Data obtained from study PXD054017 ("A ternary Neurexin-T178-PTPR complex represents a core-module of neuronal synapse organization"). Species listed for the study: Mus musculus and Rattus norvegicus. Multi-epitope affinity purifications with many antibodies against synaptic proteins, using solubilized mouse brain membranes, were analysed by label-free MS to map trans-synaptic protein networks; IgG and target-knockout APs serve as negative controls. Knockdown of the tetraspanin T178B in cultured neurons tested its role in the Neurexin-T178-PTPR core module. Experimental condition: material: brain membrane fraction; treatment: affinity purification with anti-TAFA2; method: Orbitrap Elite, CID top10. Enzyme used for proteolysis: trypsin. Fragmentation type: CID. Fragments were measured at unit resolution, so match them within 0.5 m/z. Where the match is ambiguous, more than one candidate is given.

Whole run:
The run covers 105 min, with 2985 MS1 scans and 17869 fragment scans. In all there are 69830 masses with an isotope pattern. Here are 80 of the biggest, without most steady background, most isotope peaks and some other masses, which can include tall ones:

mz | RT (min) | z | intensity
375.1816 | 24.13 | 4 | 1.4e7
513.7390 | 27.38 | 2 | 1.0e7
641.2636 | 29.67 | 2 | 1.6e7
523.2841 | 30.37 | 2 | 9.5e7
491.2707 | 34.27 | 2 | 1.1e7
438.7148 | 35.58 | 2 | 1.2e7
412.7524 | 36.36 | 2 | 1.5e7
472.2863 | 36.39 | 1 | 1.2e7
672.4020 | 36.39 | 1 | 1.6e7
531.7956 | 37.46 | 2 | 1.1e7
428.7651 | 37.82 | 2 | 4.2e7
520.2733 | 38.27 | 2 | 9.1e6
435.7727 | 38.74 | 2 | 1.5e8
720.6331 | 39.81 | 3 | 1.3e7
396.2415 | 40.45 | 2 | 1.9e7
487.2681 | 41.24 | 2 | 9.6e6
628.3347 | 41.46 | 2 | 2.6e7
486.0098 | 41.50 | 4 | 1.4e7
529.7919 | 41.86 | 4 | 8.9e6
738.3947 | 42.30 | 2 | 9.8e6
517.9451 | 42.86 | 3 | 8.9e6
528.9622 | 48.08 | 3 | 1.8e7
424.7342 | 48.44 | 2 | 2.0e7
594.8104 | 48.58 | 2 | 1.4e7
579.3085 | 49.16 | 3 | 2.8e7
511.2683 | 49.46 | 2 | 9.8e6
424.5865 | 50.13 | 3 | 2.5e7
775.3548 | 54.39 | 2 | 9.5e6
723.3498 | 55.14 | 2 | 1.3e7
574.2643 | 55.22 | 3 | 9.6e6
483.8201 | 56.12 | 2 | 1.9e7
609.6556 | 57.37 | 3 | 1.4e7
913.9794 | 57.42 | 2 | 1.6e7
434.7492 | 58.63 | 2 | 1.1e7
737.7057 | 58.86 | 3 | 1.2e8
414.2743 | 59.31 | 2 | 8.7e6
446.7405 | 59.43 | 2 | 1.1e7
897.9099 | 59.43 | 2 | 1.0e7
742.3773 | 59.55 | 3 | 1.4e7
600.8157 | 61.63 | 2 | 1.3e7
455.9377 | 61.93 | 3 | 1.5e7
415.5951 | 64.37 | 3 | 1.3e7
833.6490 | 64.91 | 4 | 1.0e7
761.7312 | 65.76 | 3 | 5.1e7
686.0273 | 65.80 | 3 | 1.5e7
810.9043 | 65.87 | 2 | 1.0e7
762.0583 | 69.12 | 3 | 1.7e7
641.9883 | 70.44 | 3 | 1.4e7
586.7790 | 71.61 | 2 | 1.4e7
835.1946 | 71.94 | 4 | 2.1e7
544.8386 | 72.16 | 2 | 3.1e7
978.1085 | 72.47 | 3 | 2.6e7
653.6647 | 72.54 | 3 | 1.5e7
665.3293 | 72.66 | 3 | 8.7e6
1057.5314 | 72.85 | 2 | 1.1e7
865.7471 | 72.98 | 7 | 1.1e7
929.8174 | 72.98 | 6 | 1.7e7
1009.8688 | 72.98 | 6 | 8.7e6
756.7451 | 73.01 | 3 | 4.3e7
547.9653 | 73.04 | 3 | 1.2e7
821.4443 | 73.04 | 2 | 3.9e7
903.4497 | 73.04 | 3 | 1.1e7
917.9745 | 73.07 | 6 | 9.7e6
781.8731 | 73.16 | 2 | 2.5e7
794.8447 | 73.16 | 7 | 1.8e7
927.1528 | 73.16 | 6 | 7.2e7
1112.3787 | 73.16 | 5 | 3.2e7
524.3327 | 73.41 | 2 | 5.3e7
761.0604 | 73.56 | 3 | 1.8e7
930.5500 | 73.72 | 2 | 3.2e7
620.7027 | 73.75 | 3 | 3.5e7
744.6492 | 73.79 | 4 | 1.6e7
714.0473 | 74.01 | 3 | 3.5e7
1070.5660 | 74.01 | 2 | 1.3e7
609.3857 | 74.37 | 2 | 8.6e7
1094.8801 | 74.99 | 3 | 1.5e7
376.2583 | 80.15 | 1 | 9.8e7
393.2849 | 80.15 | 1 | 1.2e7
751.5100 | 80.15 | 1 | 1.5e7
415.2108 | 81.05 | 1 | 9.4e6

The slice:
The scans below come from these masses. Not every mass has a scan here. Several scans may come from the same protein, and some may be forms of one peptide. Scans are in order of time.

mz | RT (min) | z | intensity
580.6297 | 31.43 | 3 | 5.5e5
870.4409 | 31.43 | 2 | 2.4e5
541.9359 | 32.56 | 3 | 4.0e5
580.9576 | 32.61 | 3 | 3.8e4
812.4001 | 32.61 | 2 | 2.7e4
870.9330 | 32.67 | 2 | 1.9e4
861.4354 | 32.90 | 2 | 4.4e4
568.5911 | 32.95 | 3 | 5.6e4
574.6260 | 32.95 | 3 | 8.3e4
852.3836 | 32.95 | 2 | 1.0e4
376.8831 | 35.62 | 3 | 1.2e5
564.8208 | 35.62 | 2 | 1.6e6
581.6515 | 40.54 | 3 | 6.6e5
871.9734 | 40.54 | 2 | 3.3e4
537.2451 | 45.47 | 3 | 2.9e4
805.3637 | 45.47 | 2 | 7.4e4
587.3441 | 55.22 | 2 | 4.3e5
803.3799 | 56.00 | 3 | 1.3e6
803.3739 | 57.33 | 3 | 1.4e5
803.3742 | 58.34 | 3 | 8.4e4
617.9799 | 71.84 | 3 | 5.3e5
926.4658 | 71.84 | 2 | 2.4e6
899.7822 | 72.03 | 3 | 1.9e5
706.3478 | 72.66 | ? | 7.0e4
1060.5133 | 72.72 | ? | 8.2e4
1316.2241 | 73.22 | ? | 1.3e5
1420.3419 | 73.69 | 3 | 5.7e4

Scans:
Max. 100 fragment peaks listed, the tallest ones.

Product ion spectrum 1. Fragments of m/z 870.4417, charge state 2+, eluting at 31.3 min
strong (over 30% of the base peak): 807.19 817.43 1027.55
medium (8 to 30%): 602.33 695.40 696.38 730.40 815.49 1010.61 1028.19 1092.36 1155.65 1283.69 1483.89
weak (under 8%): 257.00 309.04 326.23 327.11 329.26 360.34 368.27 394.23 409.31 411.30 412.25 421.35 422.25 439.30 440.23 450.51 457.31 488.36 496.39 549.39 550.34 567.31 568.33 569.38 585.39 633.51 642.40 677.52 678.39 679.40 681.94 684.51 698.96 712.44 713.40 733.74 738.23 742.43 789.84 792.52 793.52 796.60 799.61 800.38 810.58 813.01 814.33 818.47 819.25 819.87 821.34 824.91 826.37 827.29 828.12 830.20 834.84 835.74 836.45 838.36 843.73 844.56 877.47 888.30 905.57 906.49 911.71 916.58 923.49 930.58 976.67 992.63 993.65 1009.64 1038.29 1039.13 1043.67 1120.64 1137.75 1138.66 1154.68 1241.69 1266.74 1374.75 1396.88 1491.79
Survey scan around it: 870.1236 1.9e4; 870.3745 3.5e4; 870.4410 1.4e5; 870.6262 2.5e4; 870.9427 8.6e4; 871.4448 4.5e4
Peak assignments: 488.36 = y4, 602.33 = y5 +N, 730.40 = y6 +Q, 817.43 = y7 +S, 930.58 = y8 +L, 1027.55 = y9 +P, 1155.65 = y10 +Q, 1283.69 = y11 +Q, 642.40 = y11^2, 1396.88 = y12 +L, 698.96 = y12^2, 1483.89 = y13 +S, 457.31 = b4, 923.49 = b8, 1010.61 = b9 +S, 1138.66 = b10 +Q, 712.44 = y6-H2O, 800.38 = y7-NH3, 1009.64 = y9-H2O, 1266.74 = y11-NH3, 327.11 = b3-NH3, 439.30 = b4-H2O, 440.23 = b4-NH3, 567.31 = b5-H2O, 695.40 = b6-H2O, 905.57 = b8-H2O, 1120.64 = b10-H2O, 818.47 = y7+i
Assignment: QQSLQQPLSQNQQGR
Confidence: 99%
Next best: -
Protein: Synaptotagmin-7 (Syt7, A0A498WGM0)

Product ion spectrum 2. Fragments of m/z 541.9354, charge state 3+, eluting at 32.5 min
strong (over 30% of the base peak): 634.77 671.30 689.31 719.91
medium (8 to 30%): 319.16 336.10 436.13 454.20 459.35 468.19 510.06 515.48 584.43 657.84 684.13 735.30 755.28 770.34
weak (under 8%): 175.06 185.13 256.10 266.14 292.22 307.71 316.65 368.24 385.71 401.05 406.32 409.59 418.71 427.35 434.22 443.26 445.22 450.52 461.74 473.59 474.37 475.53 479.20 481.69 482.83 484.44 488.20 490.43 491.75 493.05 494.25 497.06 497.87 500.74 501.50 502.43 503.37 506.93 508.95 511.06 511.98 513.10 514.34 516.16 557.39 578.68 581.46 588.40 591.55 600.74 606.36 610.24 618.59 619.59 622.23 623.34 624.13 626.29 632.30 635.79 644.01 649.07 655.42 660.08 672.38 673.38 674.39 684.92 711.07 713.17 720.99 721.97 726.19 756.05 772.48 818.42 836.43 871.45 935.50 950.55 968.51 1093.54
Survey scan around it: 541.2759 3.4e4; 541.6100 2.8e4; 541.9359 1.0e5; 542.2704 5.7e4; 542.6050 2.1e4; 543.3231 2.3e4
Peak assignments: 319.16 = y3 +SGR, 434.22 = y4 +D, 632.30 = y6 +TP, 689.31 = y7 +G, 445.22 = y9^2 +TV, 510.06 = y10^2 +E, 292.22 = b2 +YK, 606.36 = b5 +NSL, 735.30 = b6 +E, 836.43 = b7 +T, 418.71 = b7^2, 935.50 = b8 +V, 468.19 = b8^2, 1093.54 = b10 +GT, 671.30 = y7-H2O, 336.10 = y7-H2O^2, 770.34 = y8-H2O, 657.84 = y13-H2O^2, 818.42 = b7-H2O, 459.35 = b8-H2O^2, 672.38 = y7-H2O+i
Assignment: YKNSLETVGTPDSGR
Confidence: 99%
Next best: -
Protein: Synaptotagmin-7 (Syt7, A0A498WGM0)

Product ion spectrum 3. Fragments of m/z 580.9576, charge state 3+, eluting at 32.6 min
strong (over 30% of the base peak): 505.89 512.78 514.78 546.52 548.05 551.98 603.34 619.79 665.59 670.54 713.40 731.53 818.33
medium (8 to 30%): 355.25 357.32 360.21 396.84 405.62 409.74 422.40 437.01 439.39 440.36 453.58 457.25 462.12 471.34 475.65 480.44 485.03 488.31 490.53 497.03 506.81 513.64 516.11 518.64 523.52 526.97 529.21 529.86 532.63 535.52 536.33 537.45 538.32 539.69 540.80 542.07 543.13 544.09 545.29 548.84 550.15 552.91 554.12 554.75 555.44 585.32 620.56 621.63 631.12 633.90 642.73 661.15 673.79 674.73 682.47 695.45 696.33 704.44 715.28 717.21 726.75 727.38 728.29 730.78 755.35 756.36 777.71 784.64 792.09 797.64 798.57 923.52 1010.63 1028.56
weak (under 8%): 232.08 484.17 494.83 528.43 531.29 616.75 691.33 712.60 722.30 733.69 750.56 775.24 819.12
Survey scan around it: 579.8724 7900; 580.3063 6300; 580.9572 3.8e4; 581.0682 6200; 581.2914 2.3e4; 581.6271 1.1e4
Relative to scan 1, this peptide measures about 0.98 Da heavier. The peaks in common include that scan's b4, b8, b9 and y4.
Peak assignments: 232.08 = y2 +GR, 360.21 = y3 +Q, 488.31 = y4 +Q, 603.34 = y5 +N[Deamidated], 731.53 = y6 +Q, 818.33 = y7 +S, 409.74 = y7^2, 1028.56 = y9 +PL, 514.78 = y9^2, 457.25 = b4, 713.40 = b6 +QQ, 923.52 = b8 +PL, 1010.63 = b9 +S, 505.89 = b9^2, 585.32 = b5 or y5-H2O
Assignment: QQSLQQPLSQN[Deamidated]QQGR
Confidence: 95%
Next best: -
Protein: Synaptotagmin-7 (Syt7, A0A498WGM0)

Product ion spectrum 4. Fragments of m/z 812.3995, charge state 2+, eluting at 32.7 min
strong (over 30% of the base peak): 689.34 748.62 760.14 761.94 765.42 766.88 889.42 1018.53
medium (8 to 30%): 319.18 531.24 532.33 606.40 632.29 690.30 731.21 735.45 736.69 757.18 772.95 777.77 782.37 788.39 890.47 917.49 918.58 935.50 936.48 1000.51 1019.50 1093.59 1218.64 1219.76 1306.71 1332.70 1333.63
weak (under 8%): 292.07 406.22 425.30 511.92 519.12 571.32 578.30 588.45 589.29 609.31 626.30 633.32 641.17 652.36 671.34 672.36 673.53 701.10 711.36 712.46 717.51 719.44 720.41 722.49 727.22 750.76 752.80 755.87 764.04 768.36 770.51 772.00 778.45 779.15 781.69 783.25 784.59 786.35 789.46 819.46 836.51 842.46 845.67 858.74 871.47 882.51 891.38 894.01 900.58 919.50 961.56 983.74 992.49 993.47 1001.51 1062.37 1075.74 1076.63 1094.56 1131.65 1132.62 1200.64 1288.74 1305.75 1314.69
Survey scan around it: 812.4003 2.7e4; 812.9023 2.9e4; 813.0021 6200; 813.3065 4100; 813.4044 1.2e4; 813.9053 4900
Same neutral mass as scan 2, at another charge and at about the same time. Recurring here: scan 2's b5, b6, b7, b8, b10, y3, y6 and y7.
Peak assignments: 319.18 = y3 +SGR, 531.24 = y5 +PD, 632.29 = y6 +T, 689.34 = y7 +G, 788.39 = y8 +V, 889.42 = y9 +T, 1018.53 = y10 +E, 1131.65 = y11 +L, 1218.64 = y12 +S, 1332.70 = y13 +N, 731.21 = y14^2 +K, 406.22 = b3 +YKN, 606.40 = b5 +SL, 735.45 = b6 +E, 836.51 = b7 +T, 935.50 = b8 +V, 992.49 = b9 +G, 1093.59 = b10 +T, 1305.75 = b12 +PD, 671.34 = y7-H2O, 871.47 = y9-H2O, 1000.51 = y10-H2O, 1200.64 = y12-H2O, 1314.69 = y13-H2O, 819.46 = b7-NH3, 917.49 = b8-H2O, 578.30 = a5, 532.33 = y5+i, 633.32 = y6+i, 690.30 = y7+i, 789.46 = y8+i, 890.47 = y9+i, 936.48 = b8+i, 993.47 = b9+i, 1019.50 = y10+i, 1094.56 = b10+i, 1132.62 = y11+i, 1219.76 = y12+i, 1333.63 = y13+i
Assignment: YKNSLETVGTPDSGR
Confidence: 99%
Next best: -
Protein: Synaptotagmin-7 (Syt7, A0A498WGM0)

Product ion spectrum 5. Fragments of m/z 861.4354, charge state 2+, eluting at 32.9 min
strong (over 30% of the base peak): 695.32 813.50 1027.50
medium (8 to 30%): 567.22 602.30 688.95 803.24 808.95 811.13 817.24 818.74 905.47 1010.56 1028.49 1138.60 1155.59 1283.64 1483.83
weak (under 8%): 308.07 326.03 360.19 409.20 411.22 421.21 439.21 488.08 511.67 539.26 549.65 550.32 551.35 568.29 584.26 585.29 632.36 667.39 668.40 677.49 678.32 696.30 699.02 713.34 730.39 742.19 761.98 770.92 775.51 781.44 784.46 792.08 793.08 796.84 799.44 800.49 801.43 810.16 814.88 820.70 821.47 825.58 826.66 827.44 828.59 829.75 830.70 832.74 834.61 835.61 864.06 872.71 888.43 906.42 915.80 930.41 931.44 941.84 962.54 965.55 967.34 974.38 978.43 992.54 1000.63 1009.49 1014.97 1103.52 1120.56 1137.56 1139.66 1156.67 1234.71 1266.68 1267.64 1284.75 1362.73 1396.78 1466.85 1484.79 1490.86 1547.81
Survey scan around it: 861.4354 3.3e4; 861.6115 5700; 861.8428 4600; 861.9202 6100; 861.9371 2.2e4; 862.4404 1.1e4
Peak assignments: -
Assignment: no peptide assigned

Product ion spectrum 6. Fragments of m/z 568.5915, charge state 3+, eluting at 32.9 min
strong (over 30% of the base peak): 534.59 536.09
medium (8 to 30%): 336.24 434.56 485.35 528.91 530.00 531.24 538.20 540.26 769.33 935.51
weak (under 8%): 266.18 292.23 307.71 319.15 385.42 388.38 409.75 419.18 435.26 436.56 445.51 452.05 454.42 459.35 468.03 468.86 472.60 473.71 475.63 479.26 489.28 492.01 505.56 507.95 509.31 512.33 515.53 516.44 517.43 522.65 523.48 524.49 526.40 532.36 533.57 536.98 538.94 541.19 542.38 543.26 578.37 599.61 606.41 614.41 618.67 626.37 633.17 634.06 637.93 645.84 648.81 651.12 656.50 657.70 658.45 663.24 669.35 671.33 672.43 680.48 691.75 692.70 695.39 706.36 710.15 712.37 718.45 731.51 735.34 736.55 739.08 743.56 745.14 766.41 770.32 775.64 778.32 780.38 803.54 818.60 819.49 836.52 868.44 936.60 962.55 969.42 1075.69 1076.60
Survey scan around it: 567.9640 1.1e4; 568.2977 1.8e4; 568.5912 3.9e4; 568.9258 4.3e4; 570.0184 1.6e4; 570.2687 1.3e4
Relative to scan 4, the neutral mass is about 79.97 Da heavier. Recurring here: that scan's b6, b7, b8, y3 and y5. Moved by the same mass: that scan's y6 to 712.37, y7 to 769.33, y8 to 868.44.
Peak assignments: 319.15 = y3 +SGR, 531.24 = y5 +PD, 712.37 = y6 +T[Phospho], 769.33 = y7 +G, 868.44 = y8 +V, 434.56 = y8^2, 485.35 = y9^2 +T, 292.23 = b2 +YK, 735.34 = b6, 836.52 = b7 +T, 935.51 = b8 +V, 614.41 = y6-H3PO4, 307.71 = y6-H3PO4^2, 671.33 = y7-H3PO4, 336.24 = y7-H3PO4^2, 538.20 = b10-H3PO4^2, 536.09 = p-H3PO4^3, 532.36 = y5+i, 672.43 = y7-H3PO4+i, 936.60 = b8+i
Assignment: YKNSLETVGT[Phospho]PDSGR
Confidence: 99%
Next best: -
Protein: Synaptotagmin-7 (Syt7, A0A498WGM0)

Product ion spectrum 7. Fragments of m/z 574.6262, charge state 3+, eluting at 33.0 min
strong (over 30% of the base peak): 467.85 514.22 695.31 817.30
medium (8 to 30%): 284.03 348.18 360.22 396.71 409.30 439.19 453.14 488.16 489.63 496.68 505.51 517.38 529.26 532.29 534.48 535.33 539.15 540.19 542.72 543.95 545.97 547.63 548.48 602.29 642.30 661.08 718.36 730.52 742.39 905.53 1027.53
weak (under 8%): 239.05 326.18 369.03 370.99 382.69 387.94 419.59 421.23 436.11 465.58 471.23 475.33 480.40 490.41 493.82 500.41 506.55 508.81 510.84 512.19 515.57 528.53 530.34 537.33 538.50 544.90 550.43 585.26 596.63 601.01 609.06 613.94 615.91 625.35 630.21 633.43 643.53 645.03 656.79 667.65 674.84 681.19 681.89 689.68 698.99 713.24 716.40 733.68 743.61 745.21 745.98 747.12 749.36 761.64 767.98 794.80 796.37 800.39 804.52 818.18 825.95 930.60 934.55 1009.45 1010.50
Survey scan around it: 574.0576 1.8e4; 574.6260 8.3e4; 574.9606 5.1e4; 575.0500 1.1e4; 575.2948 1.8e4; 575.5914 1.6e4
Against scan 1, the neutral mass is about 18.01 Da lighter. The peaks in common include that scan's y4, y5, y7, y9 and y11^2. Shifted by that mass: scan 1's b4 to 439.19, b8 to 905.53.
Peak assignments: 360.22 = y3 +QGR, 488.16 = y4 +Q, 602.29 = y5 +N, 817.30 = y7 +SQ, 409.30 = y7^2, 1027.53 = y9 +PL, 514.22 = y9^2, 642.30 = y11^2 +QQ, 326.18 = b3 +QQS[Dehydrated], 439.19 = b4 +L, 695.31 = b6 +QQ, 396.71 = b7^2 +P, 905.53 = b8 +L, 453.14 = b8^2, 496.68 = b9^2 +S, 471.23 = y4-NH3, 585.26 = y5-NH3, 239.05 = b2-H2O, 421.23 = b4-H2O, 818.18 = y7+i
Assignment: QQS[Dehydrated]LQQPLSQNQQGR
Confidence: 80%
Next best: -
Protein: Synaptotagmin-7 (Syt7, A0A498WGM0), if the peptide is right

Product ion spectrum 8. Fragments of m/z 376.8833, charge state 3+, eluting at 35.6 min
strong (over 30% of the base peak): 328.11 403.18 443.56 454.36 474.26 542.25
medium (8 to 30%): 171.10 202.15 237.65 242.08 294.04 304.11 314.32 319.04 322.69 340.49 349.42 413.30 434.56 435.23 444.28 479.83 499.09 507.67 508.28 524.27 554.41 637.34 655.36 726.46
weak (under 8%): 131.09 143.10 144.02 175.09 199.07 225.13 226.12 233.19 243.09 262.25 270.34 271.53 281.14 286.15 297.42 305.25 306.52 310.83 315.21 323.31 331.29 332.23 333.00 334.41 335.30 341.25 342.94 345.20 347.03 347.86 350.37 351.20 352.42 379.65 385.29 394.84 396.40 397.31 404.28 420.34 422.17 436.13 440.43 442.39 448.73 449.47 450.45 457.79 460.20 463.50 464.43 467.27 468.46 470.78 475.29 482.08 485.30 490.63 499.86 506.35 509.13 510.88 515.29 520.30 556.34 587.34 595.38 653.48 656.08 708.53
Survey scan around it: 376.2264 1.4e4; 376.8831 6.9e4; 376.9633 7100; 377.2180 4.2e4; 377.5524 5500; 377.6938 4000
Peak assignments: 175.09 = y1 +R, 304.11 = y2 +E, 403.18 = y3 +V, 202.15 = y3^2, 474.26 = y4 +A, 237.65 = y4^2, 587.34 = y5 +L, 322.69 = y6^2 +G, 479.83 = y10^2, 171.10 = b2 +VA, 485.30 = b6, 542.25 = b7 +G, 655.36 = b8 +L, 328.11 = b8^2, 726.46 = b9 +A, 413.30 = b10^2 +V, 524.27 = b7-H2O, 637.34 = b8-H2O, 143.10 = a2, 404.28 = y3+i, 475.29 = y4+i
Assignment: VATAAAGLAVER
Confidence: 98%
Next best: -
Protein: Synaptotagmin-7 (Syt7, A0A498WGM0)

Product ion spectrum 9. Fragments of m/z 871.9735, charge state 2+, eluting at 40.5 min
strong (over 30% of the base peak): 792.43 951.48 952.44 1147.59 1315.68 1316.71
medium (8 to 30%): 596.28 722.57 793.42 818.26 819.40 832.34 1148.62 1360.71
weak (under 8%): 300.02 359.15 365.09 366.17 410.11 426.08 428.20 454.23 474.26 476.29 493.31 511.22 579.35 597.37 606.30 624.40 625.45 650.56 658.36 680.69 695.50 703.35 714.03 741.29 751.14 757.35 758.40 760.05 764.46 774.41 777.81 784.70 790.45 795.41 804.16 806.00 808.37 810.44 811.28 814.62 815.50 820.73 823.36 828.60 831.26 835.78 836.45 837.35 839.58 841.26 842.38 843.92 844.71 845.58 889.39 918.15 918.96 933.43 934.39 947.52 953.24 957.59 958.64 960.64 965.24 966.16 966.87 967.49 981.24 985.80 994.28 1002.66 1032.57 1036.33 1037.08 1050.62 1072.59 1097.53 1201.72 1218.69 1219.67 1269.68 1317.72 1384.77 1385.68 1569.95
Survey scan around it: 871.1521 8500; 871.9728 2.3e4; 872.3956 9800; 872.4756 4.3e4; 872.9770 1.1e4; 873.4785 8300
Peak assignments: 359.15 = y3 +ALR, 474.26 = y4 +D, 757.35 = y7 +PGE, 951.48 = y9 +PP, 476.29 = y9^2, 1147.59 = y11 +PV, 1218.69 = y12 +A, 1315.68 = y13 +P, 658.36 = y13^2, 722.57 = y14^2 +K, 815.50 = y16^2 +GE, 300.02 = b3 +LGE, 428.20 = b4 +K, 596.28 = b6 +PA, 792.43 = b8 +PV, 889.39 = b9 +P, 1269.68 = b13, 1384.77 = b14 +D, 836.45 = y8-H2O, 933.43 = y9-H2O, 1032.57 = y10-H2O, 774.41 = b8-H2O, 764.46 = a8, 597.37 = b6+i, 758.40 = y7+i, 793.42 = b8+i, 952.44 = y9+i, 1148.62 = y11+i, 1219.67 = y12+i, 1316.71 = y13+i, 1385.68 = b14+i
Assignment: LGEKPAPVPPPGEDALR
Confidence: 99%
Next best: -
Protein: Synaptotagmin-7 (Syt7, A0A498WGM0)

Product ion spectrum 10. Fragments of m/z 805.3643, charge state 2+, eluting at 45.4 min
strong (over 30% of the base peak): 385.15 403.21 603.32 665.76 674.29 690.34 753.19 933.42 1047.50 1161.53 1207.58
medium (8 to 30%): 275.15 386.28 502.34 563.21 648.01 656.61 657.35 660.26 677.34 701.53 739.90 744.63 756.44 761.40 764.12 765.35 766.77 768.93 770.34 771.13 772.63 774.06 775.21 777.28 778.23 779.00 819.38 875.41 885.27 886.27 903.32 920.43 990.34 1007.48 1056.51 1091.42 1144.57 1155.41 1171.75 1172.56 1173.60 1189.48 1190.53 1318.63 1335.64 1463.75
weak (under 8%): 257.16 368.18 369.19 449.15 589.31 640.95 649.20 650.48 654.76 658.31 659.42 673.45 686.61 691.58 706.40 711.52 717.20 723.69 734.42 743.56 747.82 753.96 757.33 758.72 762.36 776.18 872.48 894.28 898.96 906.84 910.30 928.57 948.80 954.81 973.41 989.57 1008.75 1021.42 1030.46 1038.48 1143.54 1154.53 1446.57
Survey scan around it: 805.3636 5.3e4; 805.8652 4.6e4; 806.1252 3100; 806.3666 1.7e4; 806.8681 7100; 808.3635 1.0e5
Peak assignments: 275.15 = y2 +QK, 403.21 = y3 +Q, 502.34 = y4 +V, 603.32 = y5 +T, 690.34 = y6 +S, 819.38 = y7 +E, 933.42 = y8 +N, 1047.50 = y9 +N, 1161.53 = y10 +N, 674.29 = y11^2 +W, 747.82 = y12^2 +F, 449.15 = b3 +DFW, 563.21 = b4 +N, 677.34 = b5 +N, 920.43 = b7 +NE, 1007.48 = b8 +S, 1207.58 = b10 +TV, 1335.64 = b11 +Q, 257.16 = y2-H2O, 385.15 = y3-H2O, 1030.46 = y9-NH3, 1143.54 = y10-H2O, 660.26 = b5-NH3, 903.32 = b7-NH3, 990.34 = b8-NH3, 1091.42 = b9-NH3, 1189.48 = b10-H2O, 1190.53 = b10-NH3, 1446.57 = b12-NH3
Assignment: DFWNNNESTVQQK
Confidence: 99%
Next best: -
Protein: Synaptotagmin-7 (Syt7, A0A498WGM0)

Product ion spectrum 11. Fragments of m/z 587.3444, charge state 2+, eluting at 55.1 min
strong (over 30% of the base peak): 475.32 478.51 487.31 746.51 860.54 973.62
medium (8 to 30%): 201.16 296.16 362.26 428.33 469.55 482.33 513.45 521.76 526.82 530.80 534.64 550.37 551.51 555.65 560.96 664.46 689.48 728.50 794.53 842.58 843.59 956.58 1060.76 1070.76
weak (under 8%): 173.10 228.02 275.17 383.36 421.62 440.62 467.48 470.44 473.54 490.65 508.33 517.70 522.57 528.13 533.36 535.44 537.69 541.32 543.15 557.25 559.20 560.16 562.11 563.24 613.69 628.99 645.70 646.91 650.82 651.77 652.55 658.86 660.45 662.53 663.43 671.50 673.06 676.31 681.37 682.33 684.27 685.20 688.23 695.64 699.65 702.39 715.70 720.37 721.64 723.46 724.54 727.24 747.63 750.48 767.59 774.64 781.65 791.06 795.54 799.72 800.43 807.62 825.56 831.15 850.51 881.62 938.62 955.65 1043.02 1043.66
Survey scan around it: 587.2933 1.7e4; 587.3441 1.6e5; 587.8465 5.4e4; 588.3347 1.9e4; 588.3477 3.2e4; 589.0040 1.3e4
Peak assignments: 275.17 = y3 +GAK, 362.26 = y4 +S, 475.32 = y5 +L, 689.48 = y7 +TL, 746.51 = y8 +G, 860.54 = y9 +N, 973.62 = y10 +L, 487.31 = y10^2, 1060.76 = y11 +S, 530.80 = y11^2, 201.16 = b2 +LS, 428.33 = b4 +LN, 956.58 = b10, 728.50 = y8-H2O, 842.58 = y9-H2O, 955.65 = y10-H2O, 478.51 = y10-H2O^2, 1043.66 = y11-NH3, 296.16 = b3-H2O, 681.37 = b7-H2O, 794.53 = b8-H2O, 881.62 = b9-H2O, 938.62 = b10-H2O, 173.10 = a2, 747.63 = y8+i
Assignment: LSLNGTLLSGAK
Confidence: 99%
Next best: -
Protein: Synaptotagmin-7 (Syt7, A0A498WGM0)

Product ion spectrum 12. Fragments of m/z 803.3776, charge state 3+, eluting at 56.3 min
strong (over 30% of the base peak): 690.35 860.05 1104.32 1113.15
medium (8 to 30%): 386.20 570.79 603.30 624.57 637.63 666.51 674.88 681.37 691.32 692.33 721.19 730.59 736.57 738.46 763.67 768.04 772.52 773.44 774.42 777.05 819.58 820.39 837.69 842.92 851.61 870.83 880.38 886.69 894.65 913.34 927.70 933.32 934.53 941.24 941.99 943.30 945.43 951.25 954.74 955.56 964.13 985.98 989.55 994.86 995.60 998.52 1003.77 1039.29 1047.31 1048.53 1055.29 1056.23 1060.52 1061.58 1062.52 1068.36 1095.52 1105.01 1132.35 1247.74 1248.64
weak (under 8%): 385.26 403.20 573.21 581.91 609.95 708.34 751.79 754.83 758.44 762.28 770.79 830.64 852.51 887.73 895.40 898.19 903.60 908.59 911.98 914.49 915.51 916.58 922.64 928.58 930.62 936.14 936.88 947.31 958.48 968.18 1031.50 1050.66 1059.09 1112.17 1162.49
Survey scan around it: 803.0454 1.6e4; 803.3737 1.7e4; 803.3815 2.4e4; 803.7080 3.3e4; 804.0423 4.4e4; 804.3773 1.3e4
Compared with scan 10, the neutral mass is about 798.40 Da heavier. Recurring here: that scan's y3, y5, y6, y7 and y8.
Peak assignments: 403.20 = y3 +QQK, 603.30 = y5 +TV, 690.35 = y6 +S, 819.58 = y7 +E, 933.32 = y8 +N, 1048.53 = y9 +N[Deamidated], 1162.49 = y10 +N, 581.91 = y10^2, 674.88 = y11^2 +W, 913.34 = b8, 1060.52 = b9 +F, 738.46 = b12^2 +WNN[Deamidated], 860.05 = b14^2 +NE, 903.60 = b15^2 +S, 1003.77 = b17^2 +TV, 385.26 = y3-H2O, 1031.50 = y9-NH3, 895.40 = b8-H2O, 386.20 = y3-NH3 or a4
Assignment: AINDLDRDFWNN[Deamidated]NESTVQQK
Confidence: 60%
Next best: AINDLDRDFWN[Deamidated]NNESTVQQK - 25%; AINDLDRDFWNNN[Deamidated]ESTVQQK - 5%
Too few site-determining ions to place the modification firmly.
Protein: Synaptotagmin-7 (Syt7, A0A498WGM0)

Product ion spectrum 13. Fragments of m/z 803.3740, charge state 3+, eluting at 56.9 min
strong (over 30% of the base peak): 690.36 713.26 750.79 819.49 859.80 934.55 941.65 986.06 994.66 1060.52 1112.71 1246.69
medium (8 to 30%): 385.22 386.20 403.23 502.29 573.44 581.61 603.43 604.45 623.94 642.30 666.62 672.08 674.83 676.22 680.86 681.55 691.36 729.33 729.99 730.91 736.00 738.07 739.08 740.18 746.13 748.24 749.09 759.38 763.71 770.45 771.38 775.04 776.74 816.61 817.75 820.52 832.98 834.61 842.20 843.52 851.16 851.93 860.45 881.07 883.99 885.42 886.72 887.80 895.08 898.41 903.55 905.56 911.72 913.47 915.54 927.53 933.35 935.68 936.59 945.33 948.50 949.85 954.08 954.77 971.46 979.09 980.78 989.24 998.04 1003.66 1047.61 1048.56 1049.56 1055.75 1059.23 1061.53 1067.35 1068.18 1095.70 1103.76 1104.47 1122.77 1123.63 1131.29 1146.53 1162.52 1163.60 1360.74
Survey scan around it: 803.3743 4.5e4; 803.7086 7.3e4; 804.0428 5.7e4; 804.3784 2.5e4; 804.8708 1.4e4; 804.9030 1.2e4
Peak assignments: 403.23 = y3 +QQK, 502.29 = y4 +V, 603.43 = y5 +T, 690.36 = y6 +S, 819.49 = y7 +E, 1048.56 = y9 +N[Deamidated]N, 1162.52 = y10 +N, 674.83 = y11^2 +W, 883.99 = y14^2 +RDF, 941.65 = y15^2 +D, 998.04 = y16^2 +L, 1055.75 = y17^2 +D, 1112.71 = y18^2 +N, 642.30 = b6, 913.47 = b8 +RD, 1060.52 = b9 +F, 1246.69 = b10 +W, 623.94 = b10^2, 1360.74 = b11 +N, 680.86 = b11^2, 859.80 = b14^2 +N[Deamidated]NE, 903.55 = b15^2 +S, 954.08 = b16^2 +T, 1003.66 = b17^2 +V, 915.54 = y8-H2O, 994.66 = b17-H2O^2, 604.45 = y5+i, 691.36 = y6+i, 820.52 = y7+i, 1049.56 = y9+i, 1061.53 = b9+i, 1163.60 = y10+i
Assignment: AINDLDRDFWNN[Deamidated]NESTVQQK
Confidence: 45%
Next best: AINDLDRDFWNNN[Deamidated]ESTVQQK - 45%
Too few site-determining ions to place the modification firmly.
Protein: Synaptotagmin-7 (Syt7, A0A498WGM0)

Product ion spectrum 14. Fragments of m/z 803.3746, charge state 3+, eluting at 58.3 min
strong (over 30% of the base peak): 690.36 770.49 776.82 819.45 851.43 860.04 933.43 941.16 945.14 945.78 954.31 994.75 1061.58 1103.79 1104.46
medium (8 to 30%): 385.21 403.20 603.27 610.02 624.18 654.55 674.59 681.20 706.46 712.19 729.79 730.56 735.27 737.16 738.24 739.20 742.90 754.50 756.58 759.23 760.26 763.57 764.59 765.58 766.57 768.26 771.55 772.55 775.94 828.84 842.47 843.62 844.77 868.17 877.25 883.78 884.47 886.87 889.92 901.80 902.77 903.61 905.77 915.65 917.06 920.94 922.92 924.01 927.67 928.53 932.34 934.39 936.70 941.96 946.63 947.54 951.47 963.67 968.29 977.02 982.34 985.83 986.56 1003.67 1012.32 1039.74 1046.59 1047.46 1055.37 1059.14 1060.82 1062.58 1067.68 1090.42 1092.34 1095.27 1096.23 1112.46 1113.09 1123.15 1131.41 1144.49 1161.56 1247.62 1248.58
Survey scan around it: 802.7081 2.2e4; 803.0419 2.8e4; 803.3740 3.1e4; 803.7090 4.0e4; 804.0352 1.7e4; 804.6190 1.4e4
Against scan 10, the neutral mass is about 798.39 Da heavier. Shared peaks include that scan's y3, y5, y6, y7, y8, y9, y10 and y11^2. Shifted by that mass: scan 10's b3 to 1247.62 (b10 here).
Peak assignments: 403.20 = y3 +QQK, 603.27 = y5 +TV, 690.36 = y6 +S, 819.45 = y7 +E, 933.43 = y8 +N, 1047.46 = y9 +N, 1161.56 = y10 +N, 674.59 = y11^2 +W, 941.16 = y15^2, 1112.46 = y18^2 +N[Deamidated]DL, 1061.58 = b9, 1247.62 = b10 +W, 860.04 = b14^2, 903.61 = b15^2 +S, 954.31 = b16^2 +T, 1003.67 = b17^2 +V, 1067.68 = b18^2 +Q, 945.14 = b16-H2O^2, 934.39 = y8+i, 1062.58 = b9+i, 1248.58 = b10+i
Assignment: AIN[Deamidated]DLDRDFWNNNESTVQQK
Confidence: 75%
Next best: -
Protein: Synaptotagmin-7 (Syt7, A0A498WGM0), if the peptide is right

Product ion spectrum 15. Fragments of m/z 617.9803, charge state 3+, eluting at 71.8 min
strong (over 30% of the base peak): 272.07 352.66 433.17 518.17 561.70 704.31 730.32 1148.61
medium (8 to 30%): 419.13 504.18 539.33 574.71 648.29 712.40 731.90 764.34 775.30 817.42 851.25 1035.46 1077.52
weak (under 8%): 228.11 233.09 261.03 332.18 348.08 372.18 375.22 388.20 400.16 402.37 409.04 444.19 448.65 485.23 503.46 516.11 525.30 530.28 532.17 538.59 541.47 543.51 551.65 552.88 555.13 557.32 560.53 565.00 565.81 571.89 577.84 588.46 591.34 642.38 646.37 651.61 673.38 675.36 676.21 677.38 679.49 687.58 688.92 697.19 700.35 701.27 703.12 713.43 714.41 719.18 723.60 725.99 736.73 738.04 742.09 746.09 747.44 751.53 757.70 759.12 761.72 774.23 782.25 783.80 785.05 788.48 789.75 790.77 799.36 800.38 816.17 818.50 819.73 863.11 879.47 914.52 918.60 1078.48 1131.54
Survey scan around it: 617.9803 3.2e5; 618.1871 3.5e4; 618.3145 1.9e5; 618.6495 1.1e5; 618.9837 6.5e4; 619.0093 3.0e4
Peak assignments: 272.07 = y2 +PR, 444.19 = y4 +GD, 704.31 = y6 +PY, 352.66 = y6^2, 775.30 = y7 +A, 1035.46 = y9 +PY, 518.17 = y9^2, 561.70 = y10^2 +S, 731.90 = y13^2 +LNI, 730.32 = b6, 817.42 = b7 +S, 914.52 = b8 +P, 1077.52 = b9 +Y, 539.33 = b9^2, 1148.61 = b10 +A, 574.71 = b10^2, 372.18 = b3-H2O, 485.23 = b4-H2O, 712.40 = b6-H2O, 799.36 = b7-H2O, 800.38 = b7-NH3, 818.50 = b7+i, 1078.48 = b9+i
Assignment: EFILNISPYAPYGDPR
Confidence: 99%
Next best: -
Protein: Synaptotagmin-7 (Syt7, A0A498WGM0)

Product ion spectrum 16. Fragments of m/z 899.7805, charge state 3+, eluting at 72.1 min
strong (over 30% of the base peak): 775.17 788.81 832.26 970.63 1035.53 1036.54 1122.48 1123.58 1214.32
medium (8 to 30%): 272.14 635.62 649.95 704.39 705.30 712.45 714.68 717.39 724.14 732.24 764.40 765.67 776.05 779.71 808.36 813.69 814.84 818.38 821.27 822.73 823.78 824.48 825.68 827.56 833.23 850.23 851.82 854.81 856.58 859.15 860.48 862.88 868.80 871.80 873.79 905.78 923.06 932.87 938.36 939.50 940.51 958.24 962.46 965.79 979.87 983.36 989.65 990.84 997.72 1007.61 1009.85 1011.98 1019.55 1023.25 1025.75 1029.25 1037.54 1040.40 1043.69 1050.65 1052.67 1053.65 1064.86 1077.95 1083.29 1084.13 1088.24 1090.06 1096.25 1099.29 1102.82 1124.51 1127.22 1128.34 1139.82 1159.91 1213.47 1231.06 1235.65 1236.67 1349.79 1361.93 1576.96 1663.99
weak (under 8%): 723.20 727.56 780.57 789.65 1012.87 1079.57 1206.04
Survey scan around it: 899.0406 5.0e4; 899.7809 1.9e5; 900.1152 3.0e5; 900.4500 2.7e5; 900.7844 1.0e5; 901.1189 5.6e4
Against scan 15, this peptide measures about 845.40 Da heavier. Recurring here: that scan's y2, y6, y7 and y9. Moved by the same mass, divided by the ion's charge: that scan's b9^2 to 962.46 (b16^2 here), b10^2 to 997.72 (b17^2 here).
Peak assignments: 272.14 = y2 +PR, 704.39 = y6, 775.17 = y7 +A, 938.36 = y8 +Y, 1035.53 = y9 +P, 832.26 = b14^2, 962.46 = b16^2 +PY, 997.72 = b17^2 +A, 1213.47 = b21^2, 818.38 = a7, 732.24 = y13^2 or b12^2, 788.81 = y14^2 or b13^2, 1122.48 = y10 or b9, 1235.65 = y11 or b10, 705.30 = y6+i, 776.05 = y7+i, 1036.54 = y9+i
Assignment: WSSYPPKEFILNISPYAPYGDPR
Confidence: 99%
Next best: -
Protein: Synaptotagmin-7 (Syt7, A0A498WGM0)

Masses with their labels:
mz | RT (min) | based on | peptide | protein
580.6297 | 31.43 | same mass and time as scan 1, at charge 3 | QQSLQQPLSQNQQGR | Syt7
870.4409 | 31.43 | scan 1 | QQSLQQPLSQNQQGR | Syt7
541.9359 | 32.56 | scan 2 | YKNSLETVGTPDSGR | Syt7
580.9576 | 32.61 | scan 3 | QQSLQQPLSQN[Deamidated]QQGR | Syt7
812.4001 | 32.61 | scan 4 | YKNSLETVGTPDSGR | Syt7
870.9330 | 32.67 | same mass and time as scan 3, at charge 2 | QQSLQQPLSQN[Deamidated]QQGR | Syt7
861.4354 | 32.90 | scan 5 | not assigned | -
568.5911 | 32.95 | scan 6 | YKNSLETVGT[Phospho]PDSGR | Syt7
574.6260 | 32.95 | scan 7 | QQS[Dehydrated]LQQPLSQNQQGR (uncertain) | Syt7, if the peptide is right
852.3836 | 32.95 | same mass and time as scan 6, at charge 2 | YKNSLETVGT[Phospho]PDSGR | Syt7
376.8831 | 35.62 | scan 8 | VATAAAGLAVER | Syt7
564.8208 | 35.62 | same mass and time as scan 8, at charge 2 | VATAAAGLAVER | Syt7
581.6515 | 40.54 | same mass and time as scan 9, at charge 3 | LGEKPAPVPPPGEDALR | Syt7
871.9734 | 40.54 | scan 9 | LGEKPAPVPPPGEDALR | Syt7
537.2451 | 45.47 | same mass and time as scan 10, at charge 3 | DFWNNNESTVQQK | Syt7
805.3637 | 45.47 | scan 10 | DFWNNNESTVQQK | Syt7
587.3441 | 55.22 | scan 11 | LSLNGTLLSGAK | Syt7
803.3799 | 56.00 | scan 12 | AINDLDRDFWNN[Deamidated]NESTVQQK (site uncertain) | Syt7
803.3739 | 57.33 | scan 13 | AINDLDRDFWNN[Deamidated]NESTVQQK (site uncertain) | Syt7
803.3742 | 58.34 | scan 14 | AIN[Deamidated]DLDRDFWNNNESTVQQK (uncertain) | Syt7, if the peptide is right
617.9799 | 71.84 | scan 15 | EFILNISPYAPYGDPR | Syt7
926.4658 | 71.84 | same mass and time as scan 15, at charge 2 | EFILNISPYAPYGDPR | Syt7
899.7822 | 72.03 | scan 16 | WSSYPPKEFILNISPYAPYGDPR | Syt7
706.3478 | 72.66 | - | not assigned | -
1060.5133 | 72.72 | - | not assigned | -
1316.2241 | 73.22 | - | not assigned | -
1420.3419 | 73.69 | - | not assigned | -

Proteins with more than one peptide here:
- Scans 1, 2, 3, 4, 6, 8, 9, 10, 11, 12, 13, 15 and 16: 9 peptides of Synaptotagmin-7 (Syt7, A0A498WGM0). These scans cover residues 49-63, 70-136, 140-156 and 225-239 of its 687 residues. Scans 7 and 14 may belong here too.